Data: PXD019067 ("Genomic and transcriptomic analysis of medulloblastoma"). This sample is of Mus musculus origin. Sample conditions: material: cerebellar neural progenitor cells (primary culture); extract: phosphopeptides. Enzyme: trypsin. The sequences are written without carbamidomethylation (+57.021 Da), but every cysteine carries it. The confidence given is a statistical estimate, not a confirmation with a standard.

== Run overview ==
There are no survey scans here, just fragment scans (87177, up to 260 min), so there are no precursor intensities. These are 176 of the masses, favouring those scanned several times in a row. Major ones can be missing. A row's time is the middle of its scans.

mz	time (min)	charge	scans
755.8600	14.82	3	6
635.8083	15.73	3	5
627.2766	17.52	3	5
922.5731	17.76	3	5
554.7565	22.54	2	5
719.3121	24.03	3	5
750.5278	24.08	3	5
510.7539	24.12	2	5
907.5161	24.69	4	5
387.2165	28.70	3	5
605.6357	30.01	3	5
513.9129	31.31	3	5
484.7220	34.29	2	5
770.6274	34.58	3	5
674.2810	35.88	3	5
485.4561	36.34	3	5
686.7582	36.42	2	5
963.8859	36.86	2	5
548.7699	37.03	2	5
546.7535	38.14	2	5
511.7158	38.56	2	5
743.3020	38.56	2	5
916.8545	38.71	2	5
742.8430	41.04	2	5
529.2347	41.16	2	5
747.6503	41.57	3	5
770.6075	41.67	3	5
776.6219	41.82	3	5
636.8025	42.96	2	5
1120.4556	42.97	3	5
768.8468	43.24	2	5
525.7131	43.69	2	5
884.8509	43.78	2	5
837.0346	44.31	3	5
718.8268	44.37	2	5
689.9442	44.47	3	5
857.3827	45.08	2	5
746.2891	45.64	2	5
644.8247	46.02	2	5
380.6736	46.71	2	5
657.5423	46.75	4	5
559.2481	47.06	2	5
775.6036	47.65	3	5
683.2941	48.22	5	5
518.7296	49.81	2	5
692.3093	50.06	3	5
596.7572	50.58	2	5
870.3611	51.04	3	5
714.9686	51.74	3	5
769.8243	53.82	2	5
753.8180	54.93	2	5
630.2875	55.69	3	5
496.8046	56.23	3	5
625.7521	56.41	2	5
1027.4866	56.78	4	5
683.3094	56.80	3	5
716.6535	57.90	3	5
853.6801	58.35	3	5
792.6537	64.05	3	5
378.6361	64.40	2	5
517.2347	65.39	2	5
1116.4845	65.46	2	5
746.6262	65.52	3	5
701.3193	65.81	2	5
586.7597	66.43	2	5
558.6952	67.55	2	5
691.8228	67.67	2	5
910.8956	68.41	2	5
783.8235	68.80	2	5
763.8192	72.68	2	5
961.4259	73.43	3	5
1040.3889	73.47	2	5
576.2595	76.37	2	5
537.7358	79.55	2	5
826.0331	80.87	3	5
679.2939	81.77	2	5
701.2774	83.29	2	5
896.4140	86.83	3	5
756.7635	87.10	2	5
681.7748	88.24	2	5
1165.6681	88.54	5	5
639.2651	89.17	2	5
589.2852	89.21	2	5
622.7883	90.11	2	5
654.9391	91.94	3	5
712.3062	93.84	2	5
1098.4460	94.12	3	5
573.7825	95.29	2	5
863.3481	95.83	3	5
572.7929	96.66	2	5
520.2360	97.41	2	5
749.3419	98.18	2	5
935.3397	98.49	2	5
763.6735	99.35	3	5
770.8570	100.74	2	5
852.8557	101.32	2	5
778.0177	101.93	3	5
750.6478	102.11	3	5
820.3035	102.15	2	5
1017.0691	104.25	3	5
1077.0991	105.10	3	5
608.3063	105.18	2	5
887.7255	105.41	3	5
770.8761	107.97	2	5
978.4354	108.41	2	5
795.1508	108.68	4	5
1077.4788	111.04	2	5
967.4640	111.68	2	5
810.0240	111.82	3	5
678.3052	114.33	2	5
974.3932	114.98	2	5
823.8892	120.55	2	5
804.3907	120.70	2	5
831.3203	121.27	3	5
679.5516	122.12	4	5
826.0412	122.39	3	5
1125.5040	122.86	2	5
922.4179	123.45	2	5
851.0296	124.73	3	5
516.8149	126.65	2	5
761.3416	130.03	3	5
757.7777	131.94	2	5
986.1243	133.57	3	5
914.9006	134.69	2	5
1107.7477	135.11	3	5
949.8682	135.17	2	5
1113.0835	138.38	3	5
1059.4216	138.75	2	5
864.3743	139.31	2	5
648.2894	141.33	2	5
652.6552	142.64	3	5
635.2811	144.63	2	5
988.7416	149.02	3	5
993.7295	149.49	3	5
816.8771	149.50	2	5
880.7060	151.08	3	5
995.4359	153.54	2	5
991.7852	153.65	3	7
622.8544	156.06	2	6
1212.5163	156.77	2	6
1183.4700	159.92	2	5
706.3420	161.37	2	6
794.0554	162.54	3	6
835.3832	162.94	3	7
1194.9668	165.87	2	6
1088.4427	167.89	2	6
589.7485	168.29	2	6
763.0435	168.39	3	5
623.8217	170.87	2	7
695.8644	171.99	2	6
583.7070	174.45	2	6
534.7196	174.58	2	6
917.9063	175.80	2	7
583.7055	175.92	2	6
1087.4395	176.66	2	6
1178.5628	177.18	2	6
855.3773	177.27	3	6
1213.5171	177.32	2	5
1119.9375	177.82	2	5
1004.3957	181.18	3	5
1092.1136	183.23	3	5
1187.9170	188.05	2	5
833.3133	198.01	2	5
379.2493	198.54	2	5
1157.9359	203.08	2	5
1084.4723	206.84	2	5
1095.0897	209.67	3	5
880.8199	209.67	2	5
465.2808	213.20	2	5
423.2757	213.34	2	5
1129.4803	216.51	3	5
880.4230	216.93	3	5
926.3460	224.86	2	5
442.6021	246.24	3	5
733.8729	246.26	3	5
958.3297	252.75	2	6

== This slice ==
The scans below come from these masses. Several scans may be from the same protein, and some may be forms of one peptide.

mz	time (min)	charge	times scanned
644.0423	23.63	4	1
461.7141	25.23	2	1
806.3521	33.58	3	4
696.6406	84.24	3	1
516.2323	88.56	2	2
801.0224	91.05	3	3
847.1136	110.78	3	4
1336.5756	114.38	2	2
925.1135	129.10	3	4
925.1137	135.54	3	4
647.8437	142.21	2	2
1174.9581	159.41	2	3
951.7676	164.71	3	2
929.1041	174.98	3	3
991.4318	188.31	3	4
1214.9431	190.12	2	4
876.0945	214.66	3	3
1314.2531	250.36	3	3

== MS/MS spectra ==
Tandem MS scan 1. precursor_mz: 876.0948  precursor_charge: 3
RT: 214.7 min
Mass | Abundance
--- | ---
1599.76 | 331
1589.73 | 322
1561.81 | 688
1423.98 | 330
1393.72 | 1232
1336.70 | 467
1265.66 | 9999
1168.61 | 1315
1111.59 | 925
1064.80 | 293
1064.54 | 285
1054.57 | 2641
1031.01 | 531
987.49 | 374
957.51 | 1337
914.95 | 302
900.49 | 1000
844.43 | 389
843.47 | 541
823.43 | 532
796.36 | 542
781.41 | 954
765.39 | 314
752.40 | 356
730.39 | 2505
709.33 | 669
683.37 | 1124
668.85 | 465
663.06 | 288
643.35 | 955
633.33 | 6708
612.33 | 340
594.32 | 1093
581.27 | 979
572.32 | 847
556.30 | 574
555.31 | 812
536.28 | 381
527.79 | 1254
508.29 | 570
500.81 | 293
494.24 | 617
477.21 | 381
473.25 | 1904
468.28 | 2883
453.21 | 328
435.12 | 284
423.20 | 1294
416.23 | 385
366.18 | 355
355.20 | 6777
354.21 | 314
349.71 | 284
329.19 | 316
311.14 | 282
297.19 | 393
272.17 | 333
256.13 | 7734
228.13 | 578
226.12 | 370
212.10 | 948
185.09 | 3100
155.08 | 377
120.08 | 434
Proposed sequence: [Acetyl]-AAAVLSGASAGS[Phospho]PAGAPGGPGGLSAVGSGPR (high)
From: Proline-, glutamic acid- and leucine-rich protein 1 (Pelp1, Q9DBD5)
Interpreted peaks:
155.08	PG internal
185.09	b2
212.10	PGG internal
226.12	PAG internal
228.13	a3
256.13	b3
272.17	y2
329.19	y3
355.20	b4
366.18	PGGPG internal
416.23	y4
423.20	PGGPGG internal
468.28	b5
473.25	y5
527.79	y12^2
555.31	b6
556.30	y13^2
572.32	y6
594.32	b7-H2O
612.33	b7
633.33	y15^2
643.35	y7
668.85	y16^2
683.37	b8
730.39	y8
752.40	b9-H2O
781.41	y19^2
823.43	b10-H2O
843.47	y9
844.43	y21-H3PO4^2
900.49	y10
957.51	y11
987.49	y25-H3PO4^2
1031.01	y26-H3PO4^2
1054.57	y12
1064.54	b13-H3PO4
1111.59	y13
1168.61	y14
1265.66	y15
1336.70	y16
1393.72	y17
1561.81	y19

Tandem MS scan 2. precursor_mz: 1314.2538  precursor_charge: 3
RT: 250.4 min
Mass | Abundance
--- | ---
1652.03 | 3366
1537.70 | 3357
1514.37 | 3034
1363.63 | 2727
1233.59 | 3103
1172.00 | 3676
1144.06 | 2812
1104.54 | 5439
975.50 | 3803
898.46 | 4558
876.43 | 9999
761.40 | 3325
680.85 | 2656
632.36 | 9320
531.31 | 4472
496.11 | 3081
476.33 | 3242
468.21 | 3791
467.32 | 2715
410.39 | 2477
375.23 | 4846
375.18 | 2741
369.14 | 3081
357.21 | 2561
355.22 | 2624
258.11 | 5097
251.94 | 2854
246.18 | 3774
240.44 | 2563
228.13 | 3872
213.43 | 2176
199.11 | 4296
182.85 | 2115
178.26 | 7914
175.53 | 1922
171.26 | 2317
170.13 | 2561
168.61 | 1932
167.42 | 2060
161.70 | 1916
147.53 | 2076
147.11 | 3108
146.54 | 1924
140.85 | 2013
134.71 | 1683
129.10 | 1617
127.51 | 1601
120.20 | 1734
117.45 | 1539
Proposed sequence: VQGEAVSNIQENTQT[Phospho]PTVQEESEEEEVDETGVEVK (low); VQGEAVSNIQENTQTPTVQEES[Phospho]EEEEVDETGVEVK (very low); VQGEAVSNIQENTQTPT[Phospho]VQEESEEEEVDETGVEVK (very low); VQGEAVSNIQENT[Phospho]QTPTVQEESEEEEVDETGVEVK (very low)
Too few site-determining ions to place the modification firmly.
From: Nascent polypeptide-associated complex subunit alpha (Naca, Q60817)
Interpreted peaks (top candidate):
129.10	y1-H2O
147.11	y1
199.11	PT internal
228.13	b2
246.18	y2
258.11	QE internal
357.21	y3-H2O
375.23	y3
468.21	b5-NH3
531.31	y5
632.36	y6
761.40	y7
876.43	y8
898.46	b9
975.50	y9
1104.54	y10
1233.59	y11

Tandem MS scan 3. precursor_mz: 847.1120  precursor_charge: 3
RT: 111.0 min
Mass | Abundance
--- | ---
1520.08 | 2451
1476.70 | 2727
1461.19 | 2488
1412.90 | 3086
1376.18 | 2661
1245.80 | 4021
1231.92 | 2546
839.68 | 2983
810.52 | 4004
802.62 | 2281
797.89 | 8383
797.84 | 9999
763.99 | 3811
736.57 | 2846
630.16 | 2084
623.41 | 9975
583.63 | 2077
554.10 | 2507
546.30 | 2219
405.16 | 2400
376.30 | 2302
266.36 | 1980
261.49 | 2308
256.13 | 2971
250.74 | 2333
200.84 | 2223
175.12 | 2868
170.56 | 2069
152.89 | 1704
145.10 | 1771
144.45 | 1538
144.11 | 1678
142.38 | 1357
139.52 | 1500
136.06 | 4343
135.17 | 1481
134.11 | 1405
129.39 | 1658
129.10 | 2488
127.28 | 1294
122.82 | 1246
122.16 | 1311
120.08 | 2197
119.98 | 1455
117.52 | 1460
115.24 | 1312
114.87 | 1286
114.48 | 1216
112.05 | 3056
Proposed sequence: S[Phospho]SVAGSEDAEPLAPPIKPIKPVTR (very low); SS[Phospho]VAGSEDAEPLAPPIKPIKPVTR (very low); SSVAGS[Phospho]EDAEPLAPPIKPIKPVTR (very low)
Too few site-determining ions to place the modification firmly.
From: Histone-lysine N-methyltransferase 2A (Kmt2a, P55200), if the peptide is right
Interpreted peaks (top candidate):
175.12	y1
256.13	b3-H3PO4
623.41	y11^2
763.99	y14^2
810.52	y7
1245.80	y11
1412.90	y13-NH3

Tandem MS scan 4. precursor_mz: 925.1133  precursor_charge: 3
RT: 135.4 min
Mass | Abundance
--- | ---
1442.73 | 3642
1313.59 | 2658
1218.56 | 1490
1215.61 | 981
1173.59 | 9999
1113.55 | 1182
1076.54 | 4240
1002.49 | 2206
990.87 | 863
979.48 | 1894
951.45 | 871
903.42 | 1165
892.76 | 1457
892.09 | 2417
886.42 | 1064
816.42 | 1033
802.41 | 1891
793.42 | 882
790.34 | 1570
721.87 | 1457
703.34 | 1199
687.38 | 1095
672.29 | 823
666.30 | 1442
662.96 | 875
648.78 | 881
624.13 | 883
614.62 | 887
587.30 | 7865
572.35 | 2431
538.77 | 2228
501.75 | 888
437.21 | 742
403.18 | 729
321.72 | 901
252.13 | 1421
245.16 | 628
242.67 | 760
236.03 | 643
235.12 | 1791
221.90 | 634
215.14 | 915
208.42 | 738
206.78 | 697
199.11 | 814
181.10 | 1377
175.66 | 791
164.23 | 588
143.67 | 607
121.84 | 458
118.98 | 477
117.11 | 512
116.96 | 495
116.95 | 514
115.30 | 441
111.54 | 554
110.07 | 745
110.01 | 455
Proposed sequence: S[Phospho]PLLSASHSGNVTPTAPPYLQESSPR (low); SPLLSASHS[Phospho]GNVTPTAPPYLQESSPR (very low)
Too few site-determining ions to place the modification firmly.
From: Type 2 phosphatidylinositol 4,5-bisphosphate 4-phosphatase (Pip4p2, Q9CZX7), if the peptide is right
Interpreted peaks (top candidate):
110.07	H immonium
181.10	TP-H2O internal
199.11	TP internal
538.77	y9^2
587.30	y10^2
666.30	b13^2
703.34	y6
721.87	y13^2
816.42	y7
979.48	y8
1076.54	y9
1173.59	y10
1313.59	b13-H2O
1442.73	y13

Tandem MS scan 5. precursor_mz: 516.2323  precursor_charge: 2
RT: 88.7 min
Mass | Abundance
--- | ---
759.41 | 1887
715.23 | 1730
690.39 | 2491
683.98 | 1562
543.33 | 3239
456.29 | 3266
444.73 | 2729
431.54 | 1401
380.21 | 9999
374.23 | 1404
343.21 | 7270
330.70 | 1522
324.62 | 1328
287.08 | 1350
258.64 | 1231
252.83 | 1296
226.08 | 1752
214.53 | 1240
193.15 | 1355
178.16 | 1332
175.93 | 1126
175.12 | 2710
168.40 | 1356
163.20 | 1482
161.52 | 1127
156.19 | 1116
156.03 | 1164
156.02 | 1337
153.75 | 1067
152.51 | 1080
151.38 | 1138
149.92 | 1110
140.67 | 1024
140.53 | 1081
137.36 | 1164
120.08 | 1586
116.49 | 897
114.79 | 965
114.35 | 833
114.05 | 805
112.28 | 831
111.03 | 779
Proposed sequence: SSS[Phospho]FSLPAR (high)
From: Protein FAM53B (Fam53b, Q8BGR5)
Interpreted peaks:
120.08	F immonium
175.12	y1
343.21	y3
380.21	y7-H3PO4^2
456.29	y4
543.33	y5
690.39	y6
759.41	y7-H3PO4

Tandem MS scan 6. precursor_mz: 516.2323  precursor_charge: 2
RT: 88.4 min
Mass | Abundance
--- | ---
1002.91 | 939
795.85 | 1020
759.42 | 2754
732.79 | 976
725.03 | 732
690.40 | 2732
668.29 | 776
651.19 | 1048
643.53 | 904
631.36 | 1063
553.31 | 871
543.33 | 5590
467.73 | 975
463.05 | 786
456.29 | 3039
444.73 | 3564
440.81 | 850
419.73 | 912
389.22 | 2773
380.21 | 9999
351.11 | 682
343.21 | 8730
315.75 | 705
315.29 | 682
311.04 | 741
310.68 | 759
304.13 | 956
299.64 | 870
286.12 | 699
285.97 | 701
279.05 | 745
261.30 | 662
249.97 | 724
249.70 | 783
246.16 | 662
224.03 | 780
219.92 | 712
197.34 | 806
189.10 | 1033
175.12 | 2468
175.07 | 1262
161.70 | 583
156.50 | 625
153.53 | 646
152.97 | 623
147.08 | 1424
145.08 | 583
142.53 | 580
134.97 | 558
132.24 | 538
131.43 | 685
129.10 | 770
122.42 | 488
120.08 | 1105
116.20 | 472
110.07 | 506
Same precursor as scan 5 and at about the same time. The peaks in common include scan 5's y1, y3, y4, y5 and y6.
Proposed sequence: SSS[Phospho]FSLPAR (very high)
From: Protein FAM53B (Fam53b, Q8BGR5)
Interpreted peaks:
120.08	F immonium
147.08	a2
175.07	b2
175.12	y1
246.16	y2
343.21	y3
380.21	y7-H3PO4^2
456.29	y4
543.33	y5
690.40	y6
759.42	y7-H3PO4

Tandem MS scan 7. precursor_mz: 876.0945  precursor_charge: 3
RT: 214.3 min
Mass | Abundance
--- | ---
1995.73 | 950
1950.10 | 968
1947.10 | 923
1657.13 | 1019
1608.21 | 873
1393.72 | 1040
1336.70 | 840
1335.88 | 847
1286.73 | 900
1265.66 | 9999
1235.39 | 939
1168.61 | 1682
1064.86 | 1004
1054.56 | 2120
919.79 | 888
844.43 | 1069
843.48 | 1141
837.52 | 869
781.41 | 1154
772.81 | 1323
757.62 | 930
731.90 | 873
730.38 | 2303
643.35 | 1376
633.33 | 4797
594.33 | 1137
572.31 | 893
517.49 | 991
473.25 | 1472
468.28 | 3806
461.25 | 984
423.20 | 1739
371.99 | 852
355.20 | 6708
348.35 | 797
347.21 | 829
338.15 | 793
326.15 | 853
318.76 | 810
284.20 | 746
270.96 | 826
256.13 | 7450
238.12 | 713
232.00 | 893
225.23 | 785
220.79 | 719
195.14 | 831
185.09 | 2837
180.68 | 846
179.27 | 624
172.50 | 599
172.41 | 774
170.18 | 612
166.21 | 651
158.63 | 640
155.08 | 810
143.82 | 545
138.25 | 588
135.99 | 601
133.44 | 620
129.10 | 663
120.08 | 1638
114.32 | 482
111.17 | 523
The same precursor as scan 1 and at about the same time. Shared peaks include scan 1's y9, y12, y14, y15, y15^2, y16, y17 and y19^2.
Proposed sequence: [Acetyl]-AAAVLSGASAGS[Phospho]PAGAPGGPGGLSAVGSGPR (high)
From: Proline-, glutamic acid- and leucine-rich protein 1 (Pelp1, Q9DBD5)
Interpreted peaks:
155.08	PG internal
185.09	b2
238.12	b3-H2O
256.13	b3
284.20	AVL internal
355.20	b4
423.20	PGGPGG internal
468.28	b5
473.25	y5
572.31	y6
594.33	b7-H2O
633.33	y15^2
643.35	y7
730.38	y8
781.41	y19^2
843.48	y9
844.43	y21-H3PO4^2
1054.56	y12
1168.61	y14
1265.66	y15
1336.70	y16
1393.72	y17

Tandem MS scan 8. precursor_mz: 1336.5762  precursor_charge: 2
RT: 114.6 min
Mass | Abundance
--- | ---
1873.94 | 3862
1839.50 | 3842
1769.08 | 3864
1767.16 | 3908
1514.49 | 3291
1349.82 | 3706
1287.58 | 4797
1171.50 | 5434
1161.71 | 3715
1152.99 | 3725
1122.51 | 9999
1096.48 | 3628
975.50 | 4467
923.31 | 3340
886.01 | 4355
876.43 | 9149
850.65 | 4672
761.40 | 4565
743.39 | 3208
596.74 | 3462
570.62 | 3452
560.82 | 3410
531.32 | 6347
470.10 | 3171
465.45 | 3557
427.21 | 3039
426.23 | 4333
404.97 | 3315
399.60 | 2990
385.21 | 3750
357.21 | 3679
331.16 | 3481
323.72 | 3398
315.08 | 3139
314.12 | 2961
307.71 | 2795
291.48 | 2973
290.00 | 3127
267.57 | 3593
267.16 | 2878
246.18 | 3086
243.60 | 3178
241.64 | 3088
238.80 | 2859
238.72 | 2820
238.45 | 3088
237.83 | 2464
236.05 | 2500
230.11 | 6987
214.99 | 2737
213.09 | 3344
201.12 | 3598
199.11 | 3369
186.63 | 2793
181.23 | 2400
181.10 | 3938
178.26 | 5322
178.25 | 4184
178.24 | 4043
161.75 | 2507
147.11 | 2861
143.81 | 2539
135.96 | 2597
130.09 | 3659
Proposed sequence: TQTPTVQEES[Phospho]EEEEVDETGVEVK (moderate); TQTPT[Phospho]VQEESEEEEVDETGVEVK (very low)
Too few site-determining ions to place the modification firmly.
From: Nascent polypeptide-associated complex subunit alpha (Naca, Q60817)
Interpreted peaks (top candidate):
130.09	y1-NH3
147.11	y1
213.09	b2-NH3
230.11	b2
246.18	y2
331.16	b3
357.21	y3-H2O
385.21	GVEV internal
426.23	PTVQ internal
531.32	y5
743.39	y7-H2O
761.40	y7
876.43	y8
975.50	y9
1122.51	y20-H3PO4^2
1171.50	y20^2
1287.58	p-H3PO4^2

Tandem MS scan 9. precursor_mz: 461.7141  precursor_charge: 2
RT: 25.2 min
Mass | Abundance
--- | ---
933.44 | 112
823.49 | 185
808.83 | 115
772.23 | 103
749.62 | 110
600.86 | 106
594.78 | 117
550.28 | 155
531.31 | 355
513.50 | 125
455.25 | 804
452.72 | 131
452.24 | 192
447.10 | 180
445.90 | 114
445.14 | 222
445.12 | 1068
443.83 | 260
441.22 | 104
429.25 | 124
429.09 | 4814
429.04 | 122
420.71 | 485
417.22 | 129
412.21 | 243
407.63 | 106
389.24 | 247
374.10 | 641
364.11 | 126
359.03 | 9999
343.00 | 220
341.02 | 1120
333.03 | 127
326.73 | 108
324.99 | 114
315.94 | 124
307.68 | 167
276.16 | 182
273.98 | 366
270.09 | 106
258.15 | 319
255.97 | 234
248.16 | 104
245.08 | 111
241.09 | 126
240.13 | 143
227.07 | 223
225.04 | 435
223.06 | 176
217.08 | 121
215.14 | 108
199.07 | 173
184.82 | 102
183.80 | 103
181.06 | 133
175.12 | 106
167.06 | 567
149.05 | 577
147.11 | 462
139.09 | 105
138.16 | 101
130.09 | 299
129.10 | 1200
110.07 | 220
Proposed sequence: EDM[Oxidation]AALEK (high)
From: Tubulin alpha-1A chain (Tuba1a, P68369) (or a close relative)
Interpreted peaks:
129.10	y1-H2O
130.09	y1-NH3
147.11	y1
217.08	a2
227.07	b2-H2O
245.08	b2
258.15	y2-H2O
276.16	y2
374.10	b3-H2O
389.24	y3
445.14	b4-H2O
531.31	y5

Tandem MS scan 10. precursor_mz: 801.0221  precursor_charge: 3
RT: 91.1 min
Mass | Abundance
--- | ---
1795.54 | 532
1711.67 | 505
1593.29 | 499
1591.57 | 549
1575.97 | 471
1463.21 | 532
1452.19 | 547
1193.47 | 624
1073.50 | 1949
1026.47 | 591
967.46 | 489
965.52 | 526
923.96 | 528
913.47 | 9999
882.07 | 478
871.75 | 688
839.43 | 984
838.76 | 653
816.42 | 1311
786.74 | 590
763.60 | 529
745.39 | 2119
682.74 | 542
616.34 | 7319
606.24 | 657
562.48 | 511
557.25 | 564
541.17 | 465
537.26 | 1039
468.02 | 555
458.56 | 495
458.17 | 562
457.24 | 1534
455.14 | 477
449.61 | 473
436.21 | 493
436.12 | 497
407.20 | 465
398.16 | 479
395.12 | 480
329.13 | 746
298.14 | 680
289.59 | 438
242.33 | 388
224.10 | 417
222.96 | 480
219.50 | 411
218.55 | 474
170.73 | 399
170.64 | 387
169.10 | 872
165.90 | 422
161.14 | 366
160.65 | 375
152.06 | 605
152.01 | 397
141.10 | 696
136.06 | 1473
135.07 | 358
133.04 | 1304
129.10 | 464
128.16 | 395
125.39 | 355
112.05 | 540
Proposed sequence: ESGPGS[Phospho]PAHIESVCPAEPVSASR (very low); ESGPGSPAHIES[Phospho]VCPAEPVSASR (very low); ES[Phospho]GPGSPAHIESVCPAEPVSASR (very low)
Too few site-determining ions to place the modification firmly.
From: Histone-lysine N-methyltransferase 2A (Kmt2a, P55200), if the peptide is right
Interpreted peaks (top candidate):
133.04	C(cam) immonium
141.10	PA-CO internal
169.10	PA internal
298.14	PAE internal
329.13	CPA internal
457.24	y9^2
458.17	CPAE internal
537.26	y10^2
606.24	b12-H2O^2
616.34	y6
745.39	y7
816.42	y8
913.47	y9
1073.50	y10

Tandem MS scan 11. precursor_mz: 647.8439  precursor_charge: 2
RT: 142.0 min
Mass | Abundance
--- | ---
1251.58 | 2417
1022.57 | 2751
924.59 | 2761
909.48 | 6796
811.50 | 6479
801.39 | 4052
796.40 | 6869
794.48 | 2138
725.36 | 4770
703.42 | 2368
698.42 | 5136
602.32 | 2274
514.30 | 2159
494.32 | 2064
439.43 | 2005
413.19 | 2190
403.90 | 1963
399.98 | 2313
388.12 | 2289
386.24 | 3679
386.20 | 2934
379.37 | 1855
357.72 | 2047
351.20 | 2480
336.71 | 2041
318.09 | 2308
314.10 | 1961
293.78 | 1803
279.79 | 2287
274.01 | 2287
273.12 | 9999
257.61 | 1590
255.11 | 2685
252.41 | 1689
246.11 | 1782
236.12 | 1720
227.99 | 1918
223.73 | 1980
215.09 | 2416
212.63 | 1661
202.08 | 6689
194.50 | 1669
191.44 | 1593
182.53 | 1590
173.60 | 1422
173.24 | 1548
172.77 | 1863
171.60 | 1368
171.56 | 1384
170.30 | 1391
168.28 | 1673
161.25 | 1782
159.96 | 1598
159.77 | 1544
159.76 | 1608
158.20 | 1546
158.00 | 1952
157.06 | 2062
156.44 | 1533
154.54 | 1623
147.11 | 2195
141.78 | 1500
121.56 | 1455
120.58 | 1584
Proposed sequence: NSALLALQGS[Phospho]LK (very high)
From: Mastermind like transcriptional coactivator 2 (Maml2, F6U238)
Interpreted peaks:
147.11	y1
202.08	b2
255.11	b3-H2O
273.12	b3
386.20	b4
386.24	y4-H3PO4
514.30	y5-H3PO4
698.42	y7-H3PO4
725.36	y6
796.40	y7
811.50	y8-H3PO4
909.48	y8
924.59	y9-H3PO4
1022.57	y9

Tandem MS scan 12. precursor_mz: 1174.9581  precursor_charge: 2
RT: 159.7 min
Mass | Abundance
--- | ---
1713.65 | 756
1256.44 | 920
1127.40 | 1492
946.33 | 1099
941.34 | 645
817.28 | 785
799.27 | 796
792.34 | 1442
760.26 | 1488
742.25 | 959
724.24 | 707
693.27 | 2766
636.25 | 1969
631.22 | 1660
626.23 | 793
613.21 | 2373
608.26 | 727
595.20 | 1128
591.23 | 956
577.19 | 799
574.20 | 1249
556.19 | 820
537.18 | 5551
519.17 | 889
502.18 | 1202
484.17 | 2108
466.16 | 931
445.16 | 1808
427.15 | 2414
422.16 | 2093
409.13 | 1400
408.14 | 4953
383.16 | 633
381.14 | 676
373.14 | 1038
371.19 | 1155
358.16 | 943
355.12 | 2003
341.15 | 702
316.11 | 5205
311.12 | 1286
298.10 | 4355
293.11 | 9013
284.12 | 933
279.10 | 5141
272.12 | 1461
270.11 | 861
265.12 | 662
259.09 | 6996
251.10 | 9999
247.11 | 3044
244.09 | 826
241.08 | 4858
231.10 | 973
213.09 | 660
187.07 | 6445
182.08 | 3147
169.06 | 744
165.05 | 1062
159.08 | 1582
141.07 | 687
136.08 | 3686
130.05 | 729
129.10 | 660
Proposed sequence: DYEEVGVDSVEGEGEEEGEEY (very high)
From: Tubulin alpha-1A chain (Tuba1a, P68369) (or a close relative)
Interpreted peaks:
136.08	Y immonium
159.08	EG-CO internal
169.06	EG-H2O internal
182.08	y1
187.07	EG internal
231.10	EE-CO internal
241.08	EE-H2O internal
244.09	GEG internal
251.10	a2
259.09	EE internal
272.12	GVD internal
279.10	b2
293.11	y2-H2O
298.10	EGE-H2O internal
311.12	y2
316.11	EGE internal
358.16	EEV internal
371.19	VGVD internal
373.14	EGEG internal
408.14	b3
422.16	y3-H2O
445.16	EGEE internal
519.17	b4-H2O
537.18	b4
608.26	a5
626.23	y5
636.25	b5
693.27	b6
792.34	b7
941.34	y8
1127.40	y10
1256.44	y11
1713.65	y16

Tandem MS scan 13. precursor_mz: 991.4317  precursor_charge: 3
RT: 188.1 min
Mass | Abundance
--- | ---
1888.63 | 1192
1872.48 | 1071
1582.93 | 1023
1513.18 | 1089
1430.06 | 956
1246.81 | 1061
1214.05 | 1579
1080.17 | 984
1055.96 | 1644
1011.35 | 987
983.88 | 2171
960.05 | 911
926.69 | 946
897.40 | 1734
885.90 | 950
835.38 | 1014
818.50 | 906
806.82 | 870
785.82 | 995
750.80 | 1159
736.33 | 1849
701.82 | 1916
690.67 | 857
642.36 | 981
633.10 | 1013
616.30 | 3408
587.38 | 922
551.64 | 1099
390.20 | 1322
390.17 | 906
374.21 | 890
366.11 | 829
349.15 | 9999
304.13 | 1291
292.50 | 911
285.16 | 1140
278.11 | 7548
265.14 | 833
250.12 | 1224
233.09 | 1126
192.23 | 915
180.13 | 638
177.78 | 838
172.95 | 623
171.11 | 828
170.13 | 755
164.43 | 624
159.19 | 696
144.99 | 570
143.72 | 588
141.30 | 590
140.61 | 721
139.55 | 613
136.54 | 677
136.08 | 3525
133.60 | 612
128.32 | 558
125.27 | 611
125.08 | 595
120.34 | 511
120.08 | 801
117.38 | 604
Proposed sequence: YNAVLGFGALTPTS[Phospho]PPSSHPDS[Phospho]PENEK (low); YNAVLGFGALT[Phospho]PTSPPSSHPDS[Phospho]PENEK (very low); YNAVLGFGALTPT[Phospho]SPPSSHPDS[Phospho]PENEK (very low)
Too few site-determining ions to place the modification firmly.
From: PHD finger protein 21A (Phf21a, Q6ZPK0)
Interpreted peaks (top candidate):
120.08	F immonium
136.08	Y immonium
171.11	AV internal
250.12	a2
278.11	b2
285.16	NAV internal
349.15	b3
366.11	PTS[Phospho] internal
390.20	y3
616.30	y5
701.82	y13-H3PO4^2
750.80	y13^2
897.40	y8-H3PO4
983.88	y17^2
1214.05	y23-H3PO4^2

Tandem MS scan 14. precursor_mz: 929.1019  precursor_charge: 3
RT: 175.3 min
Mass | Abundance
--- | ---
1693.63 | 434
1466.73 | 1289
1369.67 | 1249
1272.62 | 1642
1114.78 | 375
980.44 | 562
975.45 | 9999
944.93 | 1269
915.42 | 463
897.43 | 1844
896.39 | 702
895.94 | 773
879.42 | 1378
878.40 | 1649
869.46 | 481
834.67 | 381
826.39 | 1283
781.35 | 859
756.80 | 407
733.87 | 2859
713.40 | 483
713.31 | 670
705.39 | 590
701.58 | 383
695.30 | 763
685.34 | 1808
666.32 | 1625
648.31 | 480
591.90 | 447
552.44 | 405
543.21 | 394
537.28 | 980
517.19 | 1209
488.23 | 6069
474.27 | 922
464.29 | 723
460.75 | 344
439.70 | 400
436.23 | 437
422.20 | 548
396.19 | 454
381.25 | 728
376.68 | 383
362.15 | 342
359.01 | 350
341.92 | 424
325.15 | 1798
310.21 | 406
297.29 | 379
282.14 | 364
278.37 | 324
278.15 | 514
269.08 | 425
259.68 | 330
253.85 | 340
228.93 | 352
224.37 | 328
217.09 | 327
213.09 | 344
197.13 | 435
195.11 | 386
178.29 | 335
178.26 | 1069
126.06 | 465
Proposed sequence: AGSGEDPVLAPSGT[Phospho]PPPSIPPDETFGGR (moderate); AGSGEDPVLAPS[Phospho]GTPPPSIPPDETFGGR (very low)
Too few site-determining ions to place the modification firmly.
From: Proline-, glutamic acid- and leucine-rich protein 1 (Pelp1, Q9DBD5)
Interpreted peaks (top candidate):
195.11	PP internal
197.13	PV internal
213.09	DP internal
282.14	PPS internal
310.21	PVL internal
325.15	y6-NH3^2
381.25	PVLA internal
436.23	y4
439.70	y8^2
488.23	y9^2
517.19	b6
537.28	y5
648.31	y6-H2O
666.32	y6
685.34	y13^2
695.30	b8-H2O
713.31	b8
733.87	y14^2
781.35	y7
826.39	b9
878.40	y8
879.42	b10-H2O
895.94	y18-H3PO4^2
897.43	b10
944.93	y18^2
975.45	y9
980.44	y19^2
1272.62	y12
1369.67	y13
1466.73	y14

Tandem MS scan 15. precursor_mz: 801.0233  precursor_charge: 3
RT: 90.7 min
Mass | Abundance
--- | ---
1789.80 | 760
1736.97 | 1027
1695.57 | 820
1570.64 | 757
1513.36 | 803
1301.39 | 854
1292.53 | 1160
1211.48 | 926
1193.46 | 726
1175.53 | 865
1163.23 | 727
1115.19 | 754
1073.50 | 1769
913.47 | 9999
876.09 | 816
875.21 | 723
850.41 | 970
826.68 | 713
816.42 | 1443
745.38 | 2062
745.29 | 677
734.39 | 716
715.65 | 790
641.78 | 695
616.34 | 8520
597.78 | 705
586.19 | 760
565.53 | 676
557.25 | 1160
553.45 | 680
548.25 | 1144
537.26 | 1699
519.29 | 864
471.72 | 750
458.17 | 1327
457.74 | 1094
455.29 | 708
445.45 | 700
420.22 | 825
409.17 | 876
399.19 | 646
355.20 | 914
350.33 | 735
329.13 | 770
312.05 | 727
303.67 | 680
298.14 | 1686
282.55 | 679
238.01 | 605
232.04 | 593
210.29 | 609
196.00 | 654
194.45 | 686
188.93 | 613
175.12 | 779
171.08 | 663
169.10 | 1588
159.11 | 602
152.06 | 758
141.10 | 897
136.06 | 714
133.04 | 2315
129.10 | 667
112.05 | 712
Proposed sequence: ESGPGS[Phospho]PAHIESVCPAEPVSASR (moderate); ES[Phospho]GPGSPAHIESVCPAEPVSASR (very low); ESGPGSPAHIES[Phospho]VCPAEPVSASR (very low)
Too few site-determining ions to place the modification firmly.
From: Histone-lysine N-methyltransferase 2A (Kmt2a, P55200)
Interpreted peaks (top candidate):
133.04	C(cam) immonium
175.12	y1
298.14	PAE internal
329.13	CPA internal
355.20	PVSA internal
420.22	y4
458.17	CPAE internal
519.29	y5
537.26	y10^2
616.34	y6
745.38	y7
816.42	y8
913.47	y9
1073.50	y10
1211.48	b12-H2O

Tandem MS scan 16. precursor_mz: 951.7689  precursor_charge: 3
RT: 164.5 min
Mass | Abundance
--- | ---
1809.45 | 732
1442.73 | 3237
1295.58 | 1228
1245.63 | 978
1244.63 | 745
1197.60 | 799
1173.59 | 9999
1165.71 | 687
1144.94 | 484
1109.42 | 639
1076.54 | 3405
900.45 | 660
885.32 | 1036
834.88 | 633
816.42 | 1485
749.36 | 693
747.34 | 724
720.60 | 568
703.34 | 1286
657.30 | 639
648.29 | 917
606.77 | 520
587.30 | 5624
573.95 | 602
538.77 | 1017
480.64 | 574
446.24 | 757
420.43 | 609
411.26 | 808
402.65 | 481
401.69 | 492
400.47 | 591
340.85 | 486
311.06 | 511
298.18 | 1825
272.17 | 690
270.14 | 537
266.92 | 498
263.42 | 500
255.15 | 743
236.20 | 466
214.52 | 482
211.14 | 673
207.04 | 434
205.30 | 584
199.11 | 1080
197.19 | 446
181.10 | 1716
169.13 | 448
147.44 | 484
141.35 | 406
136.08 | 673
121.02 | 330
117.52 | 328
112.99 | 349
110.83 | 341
Proposed sequence: SPLLSAS[Phospho]HS[Phospho]GNVTPTAPPYLQESSPR (very low); SPLLS[Phospho]ASHS[Phospho]GNVTPTAPPYLQESSPR (very low); SPLLS[Phospho]AS[Phospho]HSGNVTPTAPPYLQESSPR (very low); SPLLSAS[Phospho]HSGNVT[Phospho]PTAPPYLQESSPR (very low)
Too few site-determining ions to place the modification firmly.
From: Type 2 phosphatidylinositol 4,5-bisphosphate 4-phosphatase (Pip4p2, Q9CZX7), if the peptide is right
Interpreted peaks (top candidate):
136.08	Y immonium
181.10	TP-H2O internal
199.11	TP internal
211.14	PL internal
255.15	y2-NH3
270.14	PTA internal
272.17	y2
298.18	b3
411.26	b4
446.24	y4
538.77	y9^2
587.30	y10^2
606.77	b12-H3PO4^2
657.30	b13-H3PO4^2
703.34	y6
816.42	y7
1076.54	y9
1173.59	y10
1244.63	y11
1245.63	y11+i
1442.73	y13

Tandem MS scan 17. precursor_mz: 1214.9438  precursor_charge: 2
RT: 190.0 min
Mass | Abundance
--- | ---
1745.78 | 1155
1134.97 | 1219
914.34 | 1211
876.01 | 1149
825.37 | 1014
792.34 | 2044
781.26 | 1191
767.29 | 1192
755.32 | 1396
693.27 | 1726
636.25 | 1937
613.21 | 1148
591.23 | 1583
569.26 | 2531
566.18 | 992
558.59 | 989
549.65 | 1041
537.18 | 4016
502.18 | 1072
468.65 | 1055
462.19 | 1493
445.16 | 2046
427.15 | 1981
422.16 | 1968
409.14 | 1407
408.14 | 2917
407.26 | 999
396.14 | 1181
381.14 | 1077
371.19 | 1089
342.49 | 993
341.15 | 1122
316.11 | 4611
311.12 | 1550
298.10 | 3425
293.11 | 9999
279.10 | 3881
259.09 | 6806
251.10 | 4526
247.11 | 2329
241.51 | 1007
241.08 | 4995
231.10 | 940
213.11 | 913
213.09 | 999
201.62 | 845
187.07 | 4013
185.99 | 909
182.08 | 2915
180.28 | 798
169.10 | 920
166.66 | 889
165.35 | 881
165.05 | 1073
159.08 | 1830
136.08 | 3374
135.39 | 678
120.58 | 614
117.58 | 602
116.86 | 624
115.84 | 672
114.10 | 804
Relative to scan 12, the neutral mass is about 79.97 Da heavier. The peaks in common include that scan's b2, b3, b4, b5, b6, b7, y1 and y2.
Proposed sequence: DYEEVGVDS[Phospho]VEGEGEEEGEEY (high)
From: Tubulin alpha-1A chain (Tuba1a, P68369) (or a close relative)
Interpreted peaks:
136.08	Y immonium
182.08	y1
251.10	a2
279.10	b2
293.11	y2-H2O
298.10	EGE-H2O internal
311.12	y2
316.11	EGE internal
371.19	VGVD internal
408.14	b3
422.16	y3-H2O
445.16	EGEE internal
537.18	b4
636.25	b5
693.27	b6
792.34	b7

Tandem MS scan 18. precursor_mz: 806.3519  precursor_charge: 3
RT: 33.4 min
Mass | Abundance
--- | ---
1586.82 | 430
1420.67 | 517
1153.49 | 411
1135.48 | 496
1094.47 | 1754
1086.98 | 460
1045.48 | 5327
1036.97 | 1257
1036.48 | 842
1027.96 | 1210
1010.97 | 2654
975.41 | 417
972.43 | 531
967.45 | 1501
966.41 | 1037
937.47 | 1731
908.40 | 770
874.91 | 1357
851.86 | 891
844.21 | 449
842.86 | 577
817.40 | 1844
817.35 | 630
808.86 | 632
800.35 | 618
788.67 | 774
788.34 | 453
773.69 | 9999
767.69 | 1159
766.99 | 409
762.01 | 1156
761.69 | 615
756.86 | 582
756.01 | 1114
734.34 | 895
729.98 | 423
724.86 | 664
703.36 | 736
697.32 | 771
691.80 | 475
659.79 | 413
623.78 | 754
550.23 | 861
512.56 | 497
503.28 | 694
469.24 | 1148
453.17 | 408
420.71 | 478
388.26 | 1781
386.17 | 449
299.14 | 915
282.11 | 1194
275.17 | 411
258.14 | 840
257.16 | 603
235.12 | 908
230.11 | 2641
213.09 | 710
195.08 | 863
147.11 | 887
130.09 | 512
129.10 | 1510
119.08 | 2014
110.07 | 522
Proposed sequence: TQS[Phospho]SGQDGRPQEEPHAEDLQK (high)
From: Phosphatidylinositol 4-phosphate 5-kinase type-1 gamma (Pip5k1c, O70161)
Interpreted peaks:
110.07	H immonium
129.10	y1-H2O
130.09	y1-NH3
147.11	y1
213.09	b2-NH3
230.11	b2
235.12	PH internal
257.16	y2-H2O
258.14	y2-NH3
275.17	y2
299.14	b3-H3PO4
386.17	b4-H3PO4
388.26	y3
420.71	y7^2
453.17	HAED internal
469.24	y8^2
503.28	y4
550.23	PHAED internal
691.80	b13-H3PO4^2
703.36	y6
729.98	y19^3
773.69	p-H3PO4^3
800.35	p-H2O^3
808.86	b15-H3PO4^2
817.40	y14^2
874.91	y15^2
937.47	y8
966.41	b18-H3PO4^2
967.45	y17^2
1010.97	y18^2
1045.48	y19-H3PO4^2
1086.98	b20-H3PO4^2
1094.47	y19^2
1420.67	y12

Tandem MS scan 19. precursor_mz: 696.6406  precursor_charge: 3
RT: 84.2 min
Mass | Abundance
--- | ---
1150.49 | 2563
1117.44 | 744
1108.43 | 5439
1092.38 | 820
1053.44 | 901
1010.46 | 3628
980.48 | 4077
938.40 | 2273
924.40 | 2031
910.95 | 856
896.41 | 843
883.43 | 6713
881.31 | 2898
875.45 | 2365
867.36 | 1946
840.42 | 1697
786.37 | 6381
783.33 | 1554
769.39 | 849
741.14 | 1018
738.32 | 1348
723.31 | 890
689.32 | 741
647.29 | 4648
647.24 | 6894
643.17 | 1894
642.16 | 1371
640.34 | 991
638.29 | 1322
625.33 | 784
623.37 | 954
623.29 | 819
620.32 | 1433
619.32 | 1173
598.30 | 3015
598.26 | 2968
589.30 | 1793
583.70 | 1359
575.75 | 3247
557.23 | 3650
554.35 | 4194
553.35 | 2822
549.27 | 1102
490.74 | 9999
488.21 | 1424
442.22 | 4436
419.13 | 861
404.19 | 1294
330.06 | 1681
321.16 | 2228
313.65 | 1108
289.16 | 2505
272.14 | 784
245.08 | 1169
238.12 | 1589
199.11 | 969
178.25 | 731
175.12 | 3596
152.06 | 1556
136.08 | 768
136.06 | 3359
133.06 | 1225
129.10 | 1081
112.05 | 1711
Proposed sequence: SREDS[Phospho]PELNPPPGIDDNR (very high)
From: Histone-lysine N-methyltransferase 2A (Kmt2a, P55200)
Interpreted peaks:
175.12	y1
245.08	ED internal
272.14	y2-NH3
289.16	y2
404.19	y3
442.22	y8^2
488.21	b4
490.74	y9^2
557.23	b5-H3PO4
689.32	y6
783.33	b7-H3PO4
786.37	y7
881.31	b7
883.43	y8
896.41	b8-H3PO4
980.48	y9
1010.46	b9-H3PO4
1108.43	b9

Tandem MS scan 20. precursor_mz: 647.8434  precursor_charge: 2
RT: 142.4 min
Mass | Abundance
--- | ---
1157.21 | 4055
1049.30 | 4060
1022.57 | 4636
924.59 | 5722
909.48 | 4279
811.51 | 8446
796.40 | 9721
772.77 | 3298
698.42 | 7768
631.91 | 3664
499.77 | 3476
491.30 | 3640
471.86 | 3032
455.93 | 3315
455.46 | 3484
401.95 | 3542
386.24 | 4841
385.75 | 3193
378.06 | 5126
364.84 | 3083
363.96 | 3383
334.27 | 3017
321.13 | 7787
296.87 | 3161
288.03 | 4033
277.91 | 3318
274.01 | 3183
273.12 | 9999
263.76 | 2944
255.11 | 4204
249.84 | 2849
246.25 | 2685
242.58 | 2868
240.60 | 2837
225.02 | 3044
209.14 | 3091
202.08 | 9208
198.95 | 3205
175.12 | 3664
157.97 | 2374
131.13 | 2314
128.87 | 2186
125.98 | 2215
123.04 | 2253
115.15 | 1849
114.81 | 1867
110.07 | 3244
Same precursor as scan 11 and at about the same time. Shared peaks include that scan's b2, b3, y7, y8 and y9.
Proposed sequence: NSALLALQGS[Phospho]LK (high)
From: Mastermind like transcriptional coactivator 2 (Maml2, F6U238)
Interpreted peaks:
202.08	b2
255.11	b3-H2O
273.12	b3
386.24	y4-H3PO4
698.42	y7-H3PO4
796.40	y7
811.51	y8-H3PO4
909.48	y8
924.59	y9-H3PO4
1022.57	y9

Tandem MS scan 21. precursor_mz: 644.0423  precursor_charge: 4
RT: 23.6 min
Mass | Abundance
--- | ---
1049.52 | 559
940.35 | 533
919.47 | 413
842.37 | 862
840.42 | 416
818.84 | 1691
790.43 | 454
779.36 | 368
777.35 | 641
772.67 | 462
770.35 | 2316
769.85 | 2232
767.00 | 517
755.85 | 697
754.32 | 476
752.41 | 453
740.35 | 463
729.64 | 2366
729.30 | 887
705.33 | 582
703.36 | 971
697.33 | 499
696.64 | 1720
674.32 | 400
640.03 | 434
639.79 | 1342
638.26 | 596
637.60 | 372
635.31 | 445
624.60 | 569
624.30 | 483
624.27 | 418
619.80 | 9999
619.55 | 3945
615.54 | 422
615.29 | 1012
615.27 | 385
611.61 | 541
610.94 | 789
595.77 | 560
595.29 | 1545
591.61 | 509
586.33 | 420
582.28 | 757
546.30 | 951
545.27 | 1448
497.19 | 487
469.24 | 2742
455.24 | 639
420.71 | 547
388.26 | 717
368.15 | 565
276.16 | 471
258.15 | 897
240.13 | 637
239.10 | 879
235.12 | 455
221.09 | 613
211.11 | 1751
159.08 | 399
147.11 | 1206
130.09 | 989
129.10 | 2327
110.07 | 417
Proposed sequence: RTQS[Phospho]SGQDGRPQEEPHAEDLQK (low); RT[Phospho]QSSGQDGRPQEEPHAEDLQK (very low); RTQSS[Phospho]GQDGRPQEEPHAEDLQK (very low)
Too few site-determining ions to place the modification firmly.
From: Phosphatidylinositol 4-phosphate 5-kinase type-1 gamma (Pip5k1c, O70161)
Interpreted peaks (top candidate):
110.07	H immonium
129.10	y1-H2O
130.09	y1-NH3
147.11	y1
235.12	PH internal
258.15	y2-NH3
388.26	y3
420.71	y7^2
455.24	b4-H3PO4
469.24	y8^2
545.27	y14^3
615.29	y5-NH3
619.55	p-H3PO4^4
619.80	p-H3PO4^4+i
624.27	b16^3
624.60	b16^3+i
639.79	p-NH3^4
674.32	y18^3
703.36	y6
705.33	b13-H3PO4^2
729.30	b19^3
754.32	b13^2
767.00	b20^3
769.85	b14-H3PO4^2
770.35	b14-H3PO4^2+i
772.67	y20^3
818.84	b14^2
840.42	y7
842.37	b8-H3PO4
919.47	y8-H2O
940.35	b8

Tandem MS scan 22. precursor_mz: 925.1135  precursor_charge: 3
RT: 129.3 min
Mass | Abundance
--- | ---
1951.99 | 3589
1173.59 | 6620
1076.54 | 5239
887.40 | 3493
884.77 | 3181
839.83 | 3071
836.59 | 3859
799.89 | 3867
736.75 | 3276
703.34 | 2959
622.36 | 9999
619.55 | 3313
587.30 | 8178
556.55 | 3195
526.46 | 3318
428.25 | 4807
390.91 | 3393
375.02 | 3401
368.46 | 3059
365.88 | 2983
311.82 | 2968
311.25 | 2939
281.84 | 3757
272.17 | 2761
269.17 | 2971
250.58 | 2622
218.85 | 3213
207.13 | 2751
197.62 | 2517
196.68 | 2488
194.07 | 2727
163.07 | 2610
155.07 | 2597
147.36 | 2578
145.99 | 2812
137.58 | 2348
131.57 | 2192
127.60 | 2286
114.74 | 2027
Proposed sequence: S[Phospho]PLLSASHSGNVTPTAPPYLQESSPR (low)
From: Type 2 phosphatidylinositol 4,5-bisphosphate 4-phosphatase (Pip4p2, Q9CZX7), if the peptide is right
Interpreted peaks:
272.17	y2
587.30	y10^2
703.34	y6
1076.54	y9
1173.59	y10

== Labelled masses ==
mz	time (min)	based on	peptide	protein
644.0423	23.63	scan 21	RTQS[Phospho]SGQDGRPQEEPHAEDLQK (site uncertain)	Pip5k1c
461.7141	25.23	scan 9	EDM[Oxidation]AALEK	Tuba1a (or a close relative)
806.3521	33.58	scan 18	TQS[Phospho]SGQDGRPQEEPHAEDLQK	Pip5k1c
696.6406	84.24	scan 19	SREDS[Phospho]PELNPPPGIDDNR	Kmt2a
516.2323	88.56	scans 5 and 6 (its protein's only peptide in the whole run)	SSS[Phospho]FSLPAR	Fam53b (rests on one peptide)
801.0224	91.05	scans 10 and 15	ESGPGS[Phospho]PAHIESVCPAEPVSASR (site uncertain)	Kmt2a
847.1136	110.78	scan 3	S[Phospho]SVAGSEDAEPLAPPIKPIKPVTR (only a guess)	Kmt2a, if the peptide is right
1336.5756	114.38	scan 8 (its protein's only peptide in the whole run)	TQTPTVQEES[Phospho]EEEEVDETGVEVK (site uncertain)	Naca (rests on one peptide)
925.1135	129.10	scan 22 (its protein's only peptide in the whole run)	S[Phospho]PLLSASHSGNVTPTAPPYLQESSPR (uncertain)	Pip4p2, if the peptide is right (rests on one peptide)
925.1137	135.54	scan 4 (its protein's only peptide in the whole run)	S[Phospho]PLLSASHSGNVTPTAPPYLQESSPR (only a guess)	Pip4p2, if the peptide is right (rests on one peptide)
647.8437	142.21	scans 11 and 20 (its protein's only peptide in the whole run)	NSALLALQGS[Phospho]LK	Maml2 (rests on one peptide)
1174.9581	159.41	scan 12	DYEEVGVDSVEGEGEEEGEEY	Tuba1a (or a close relative)
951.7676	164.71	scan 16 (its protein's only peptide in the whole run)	SPLLSAS[Phospho]HS[Phospho]GNVTPTAPPYLQESSPR (only a guess)	Pip4p2, if the peptide is right (rests on one peptide)
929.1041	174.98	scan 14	AGSGEDPVLAPSGT[Phospho]PPPSIPPDETFGGR (site uncertain)	Pelp1
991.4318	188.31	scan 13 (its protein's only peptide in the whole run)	YNAVLGFGALTPTS[Phospho]PPSSHPDS[Phospho]PENEK (site uncertain)	Phf21a (rests on one peptide)
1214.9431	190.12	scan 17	DYEEVGVDS[Phospho]VEGEGEEEGEEY	Tuba1a (or a close relative)
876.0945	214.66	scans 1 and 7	[Acetyl]-AAAVLSGASAGS[Phospho]PAGAPGGPGGLSAVGSGPR	Pelp1
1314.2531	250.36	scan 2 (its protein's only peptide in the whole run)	VQGEAVSNIQENTQT[Phospho]PTVQEESEEEEVDETGVEVK (site uncertain)	Naca (rests on one peptide)

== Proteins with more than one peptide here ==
- Scans 1, 7 and 14: 2 peptides of Proline-, glutamic acid- and leucine-rich protein 1 (Pelp1, Q9DBD5). These scans cover residues 2-32 and 738-765 of its 1123 residues.
- Scans 2 and 8: 2 peptides of Nascent polypeptide-associated complex subunit alpha (Naca, Q60817). These scans cover residues 145-179 of its 215 residues.
- Scans 9, 12 and 17: 2 peptides of Tubulin alpha-1A chain (Tuba1a, P68369). These scans cover residues 423-451 of its 451 residues. Each could also come from a close relative.
- Scans 15 and 19: 2 peptides of Histone-lysine N-methyltransferase 2A (Kmt2a, P55200). These scans cover residues 1856-1873 and 2537-2559 of its 3966 residues. Scans 3 and 10 may belong here too.
- Scans 18 and 21: 2 peptides of Phosphatidylinositol 4-phosphate 5-kinase type-1 gamma (Pip5k1c, O70161). These scans cover residues 551-572 of its 661 residues.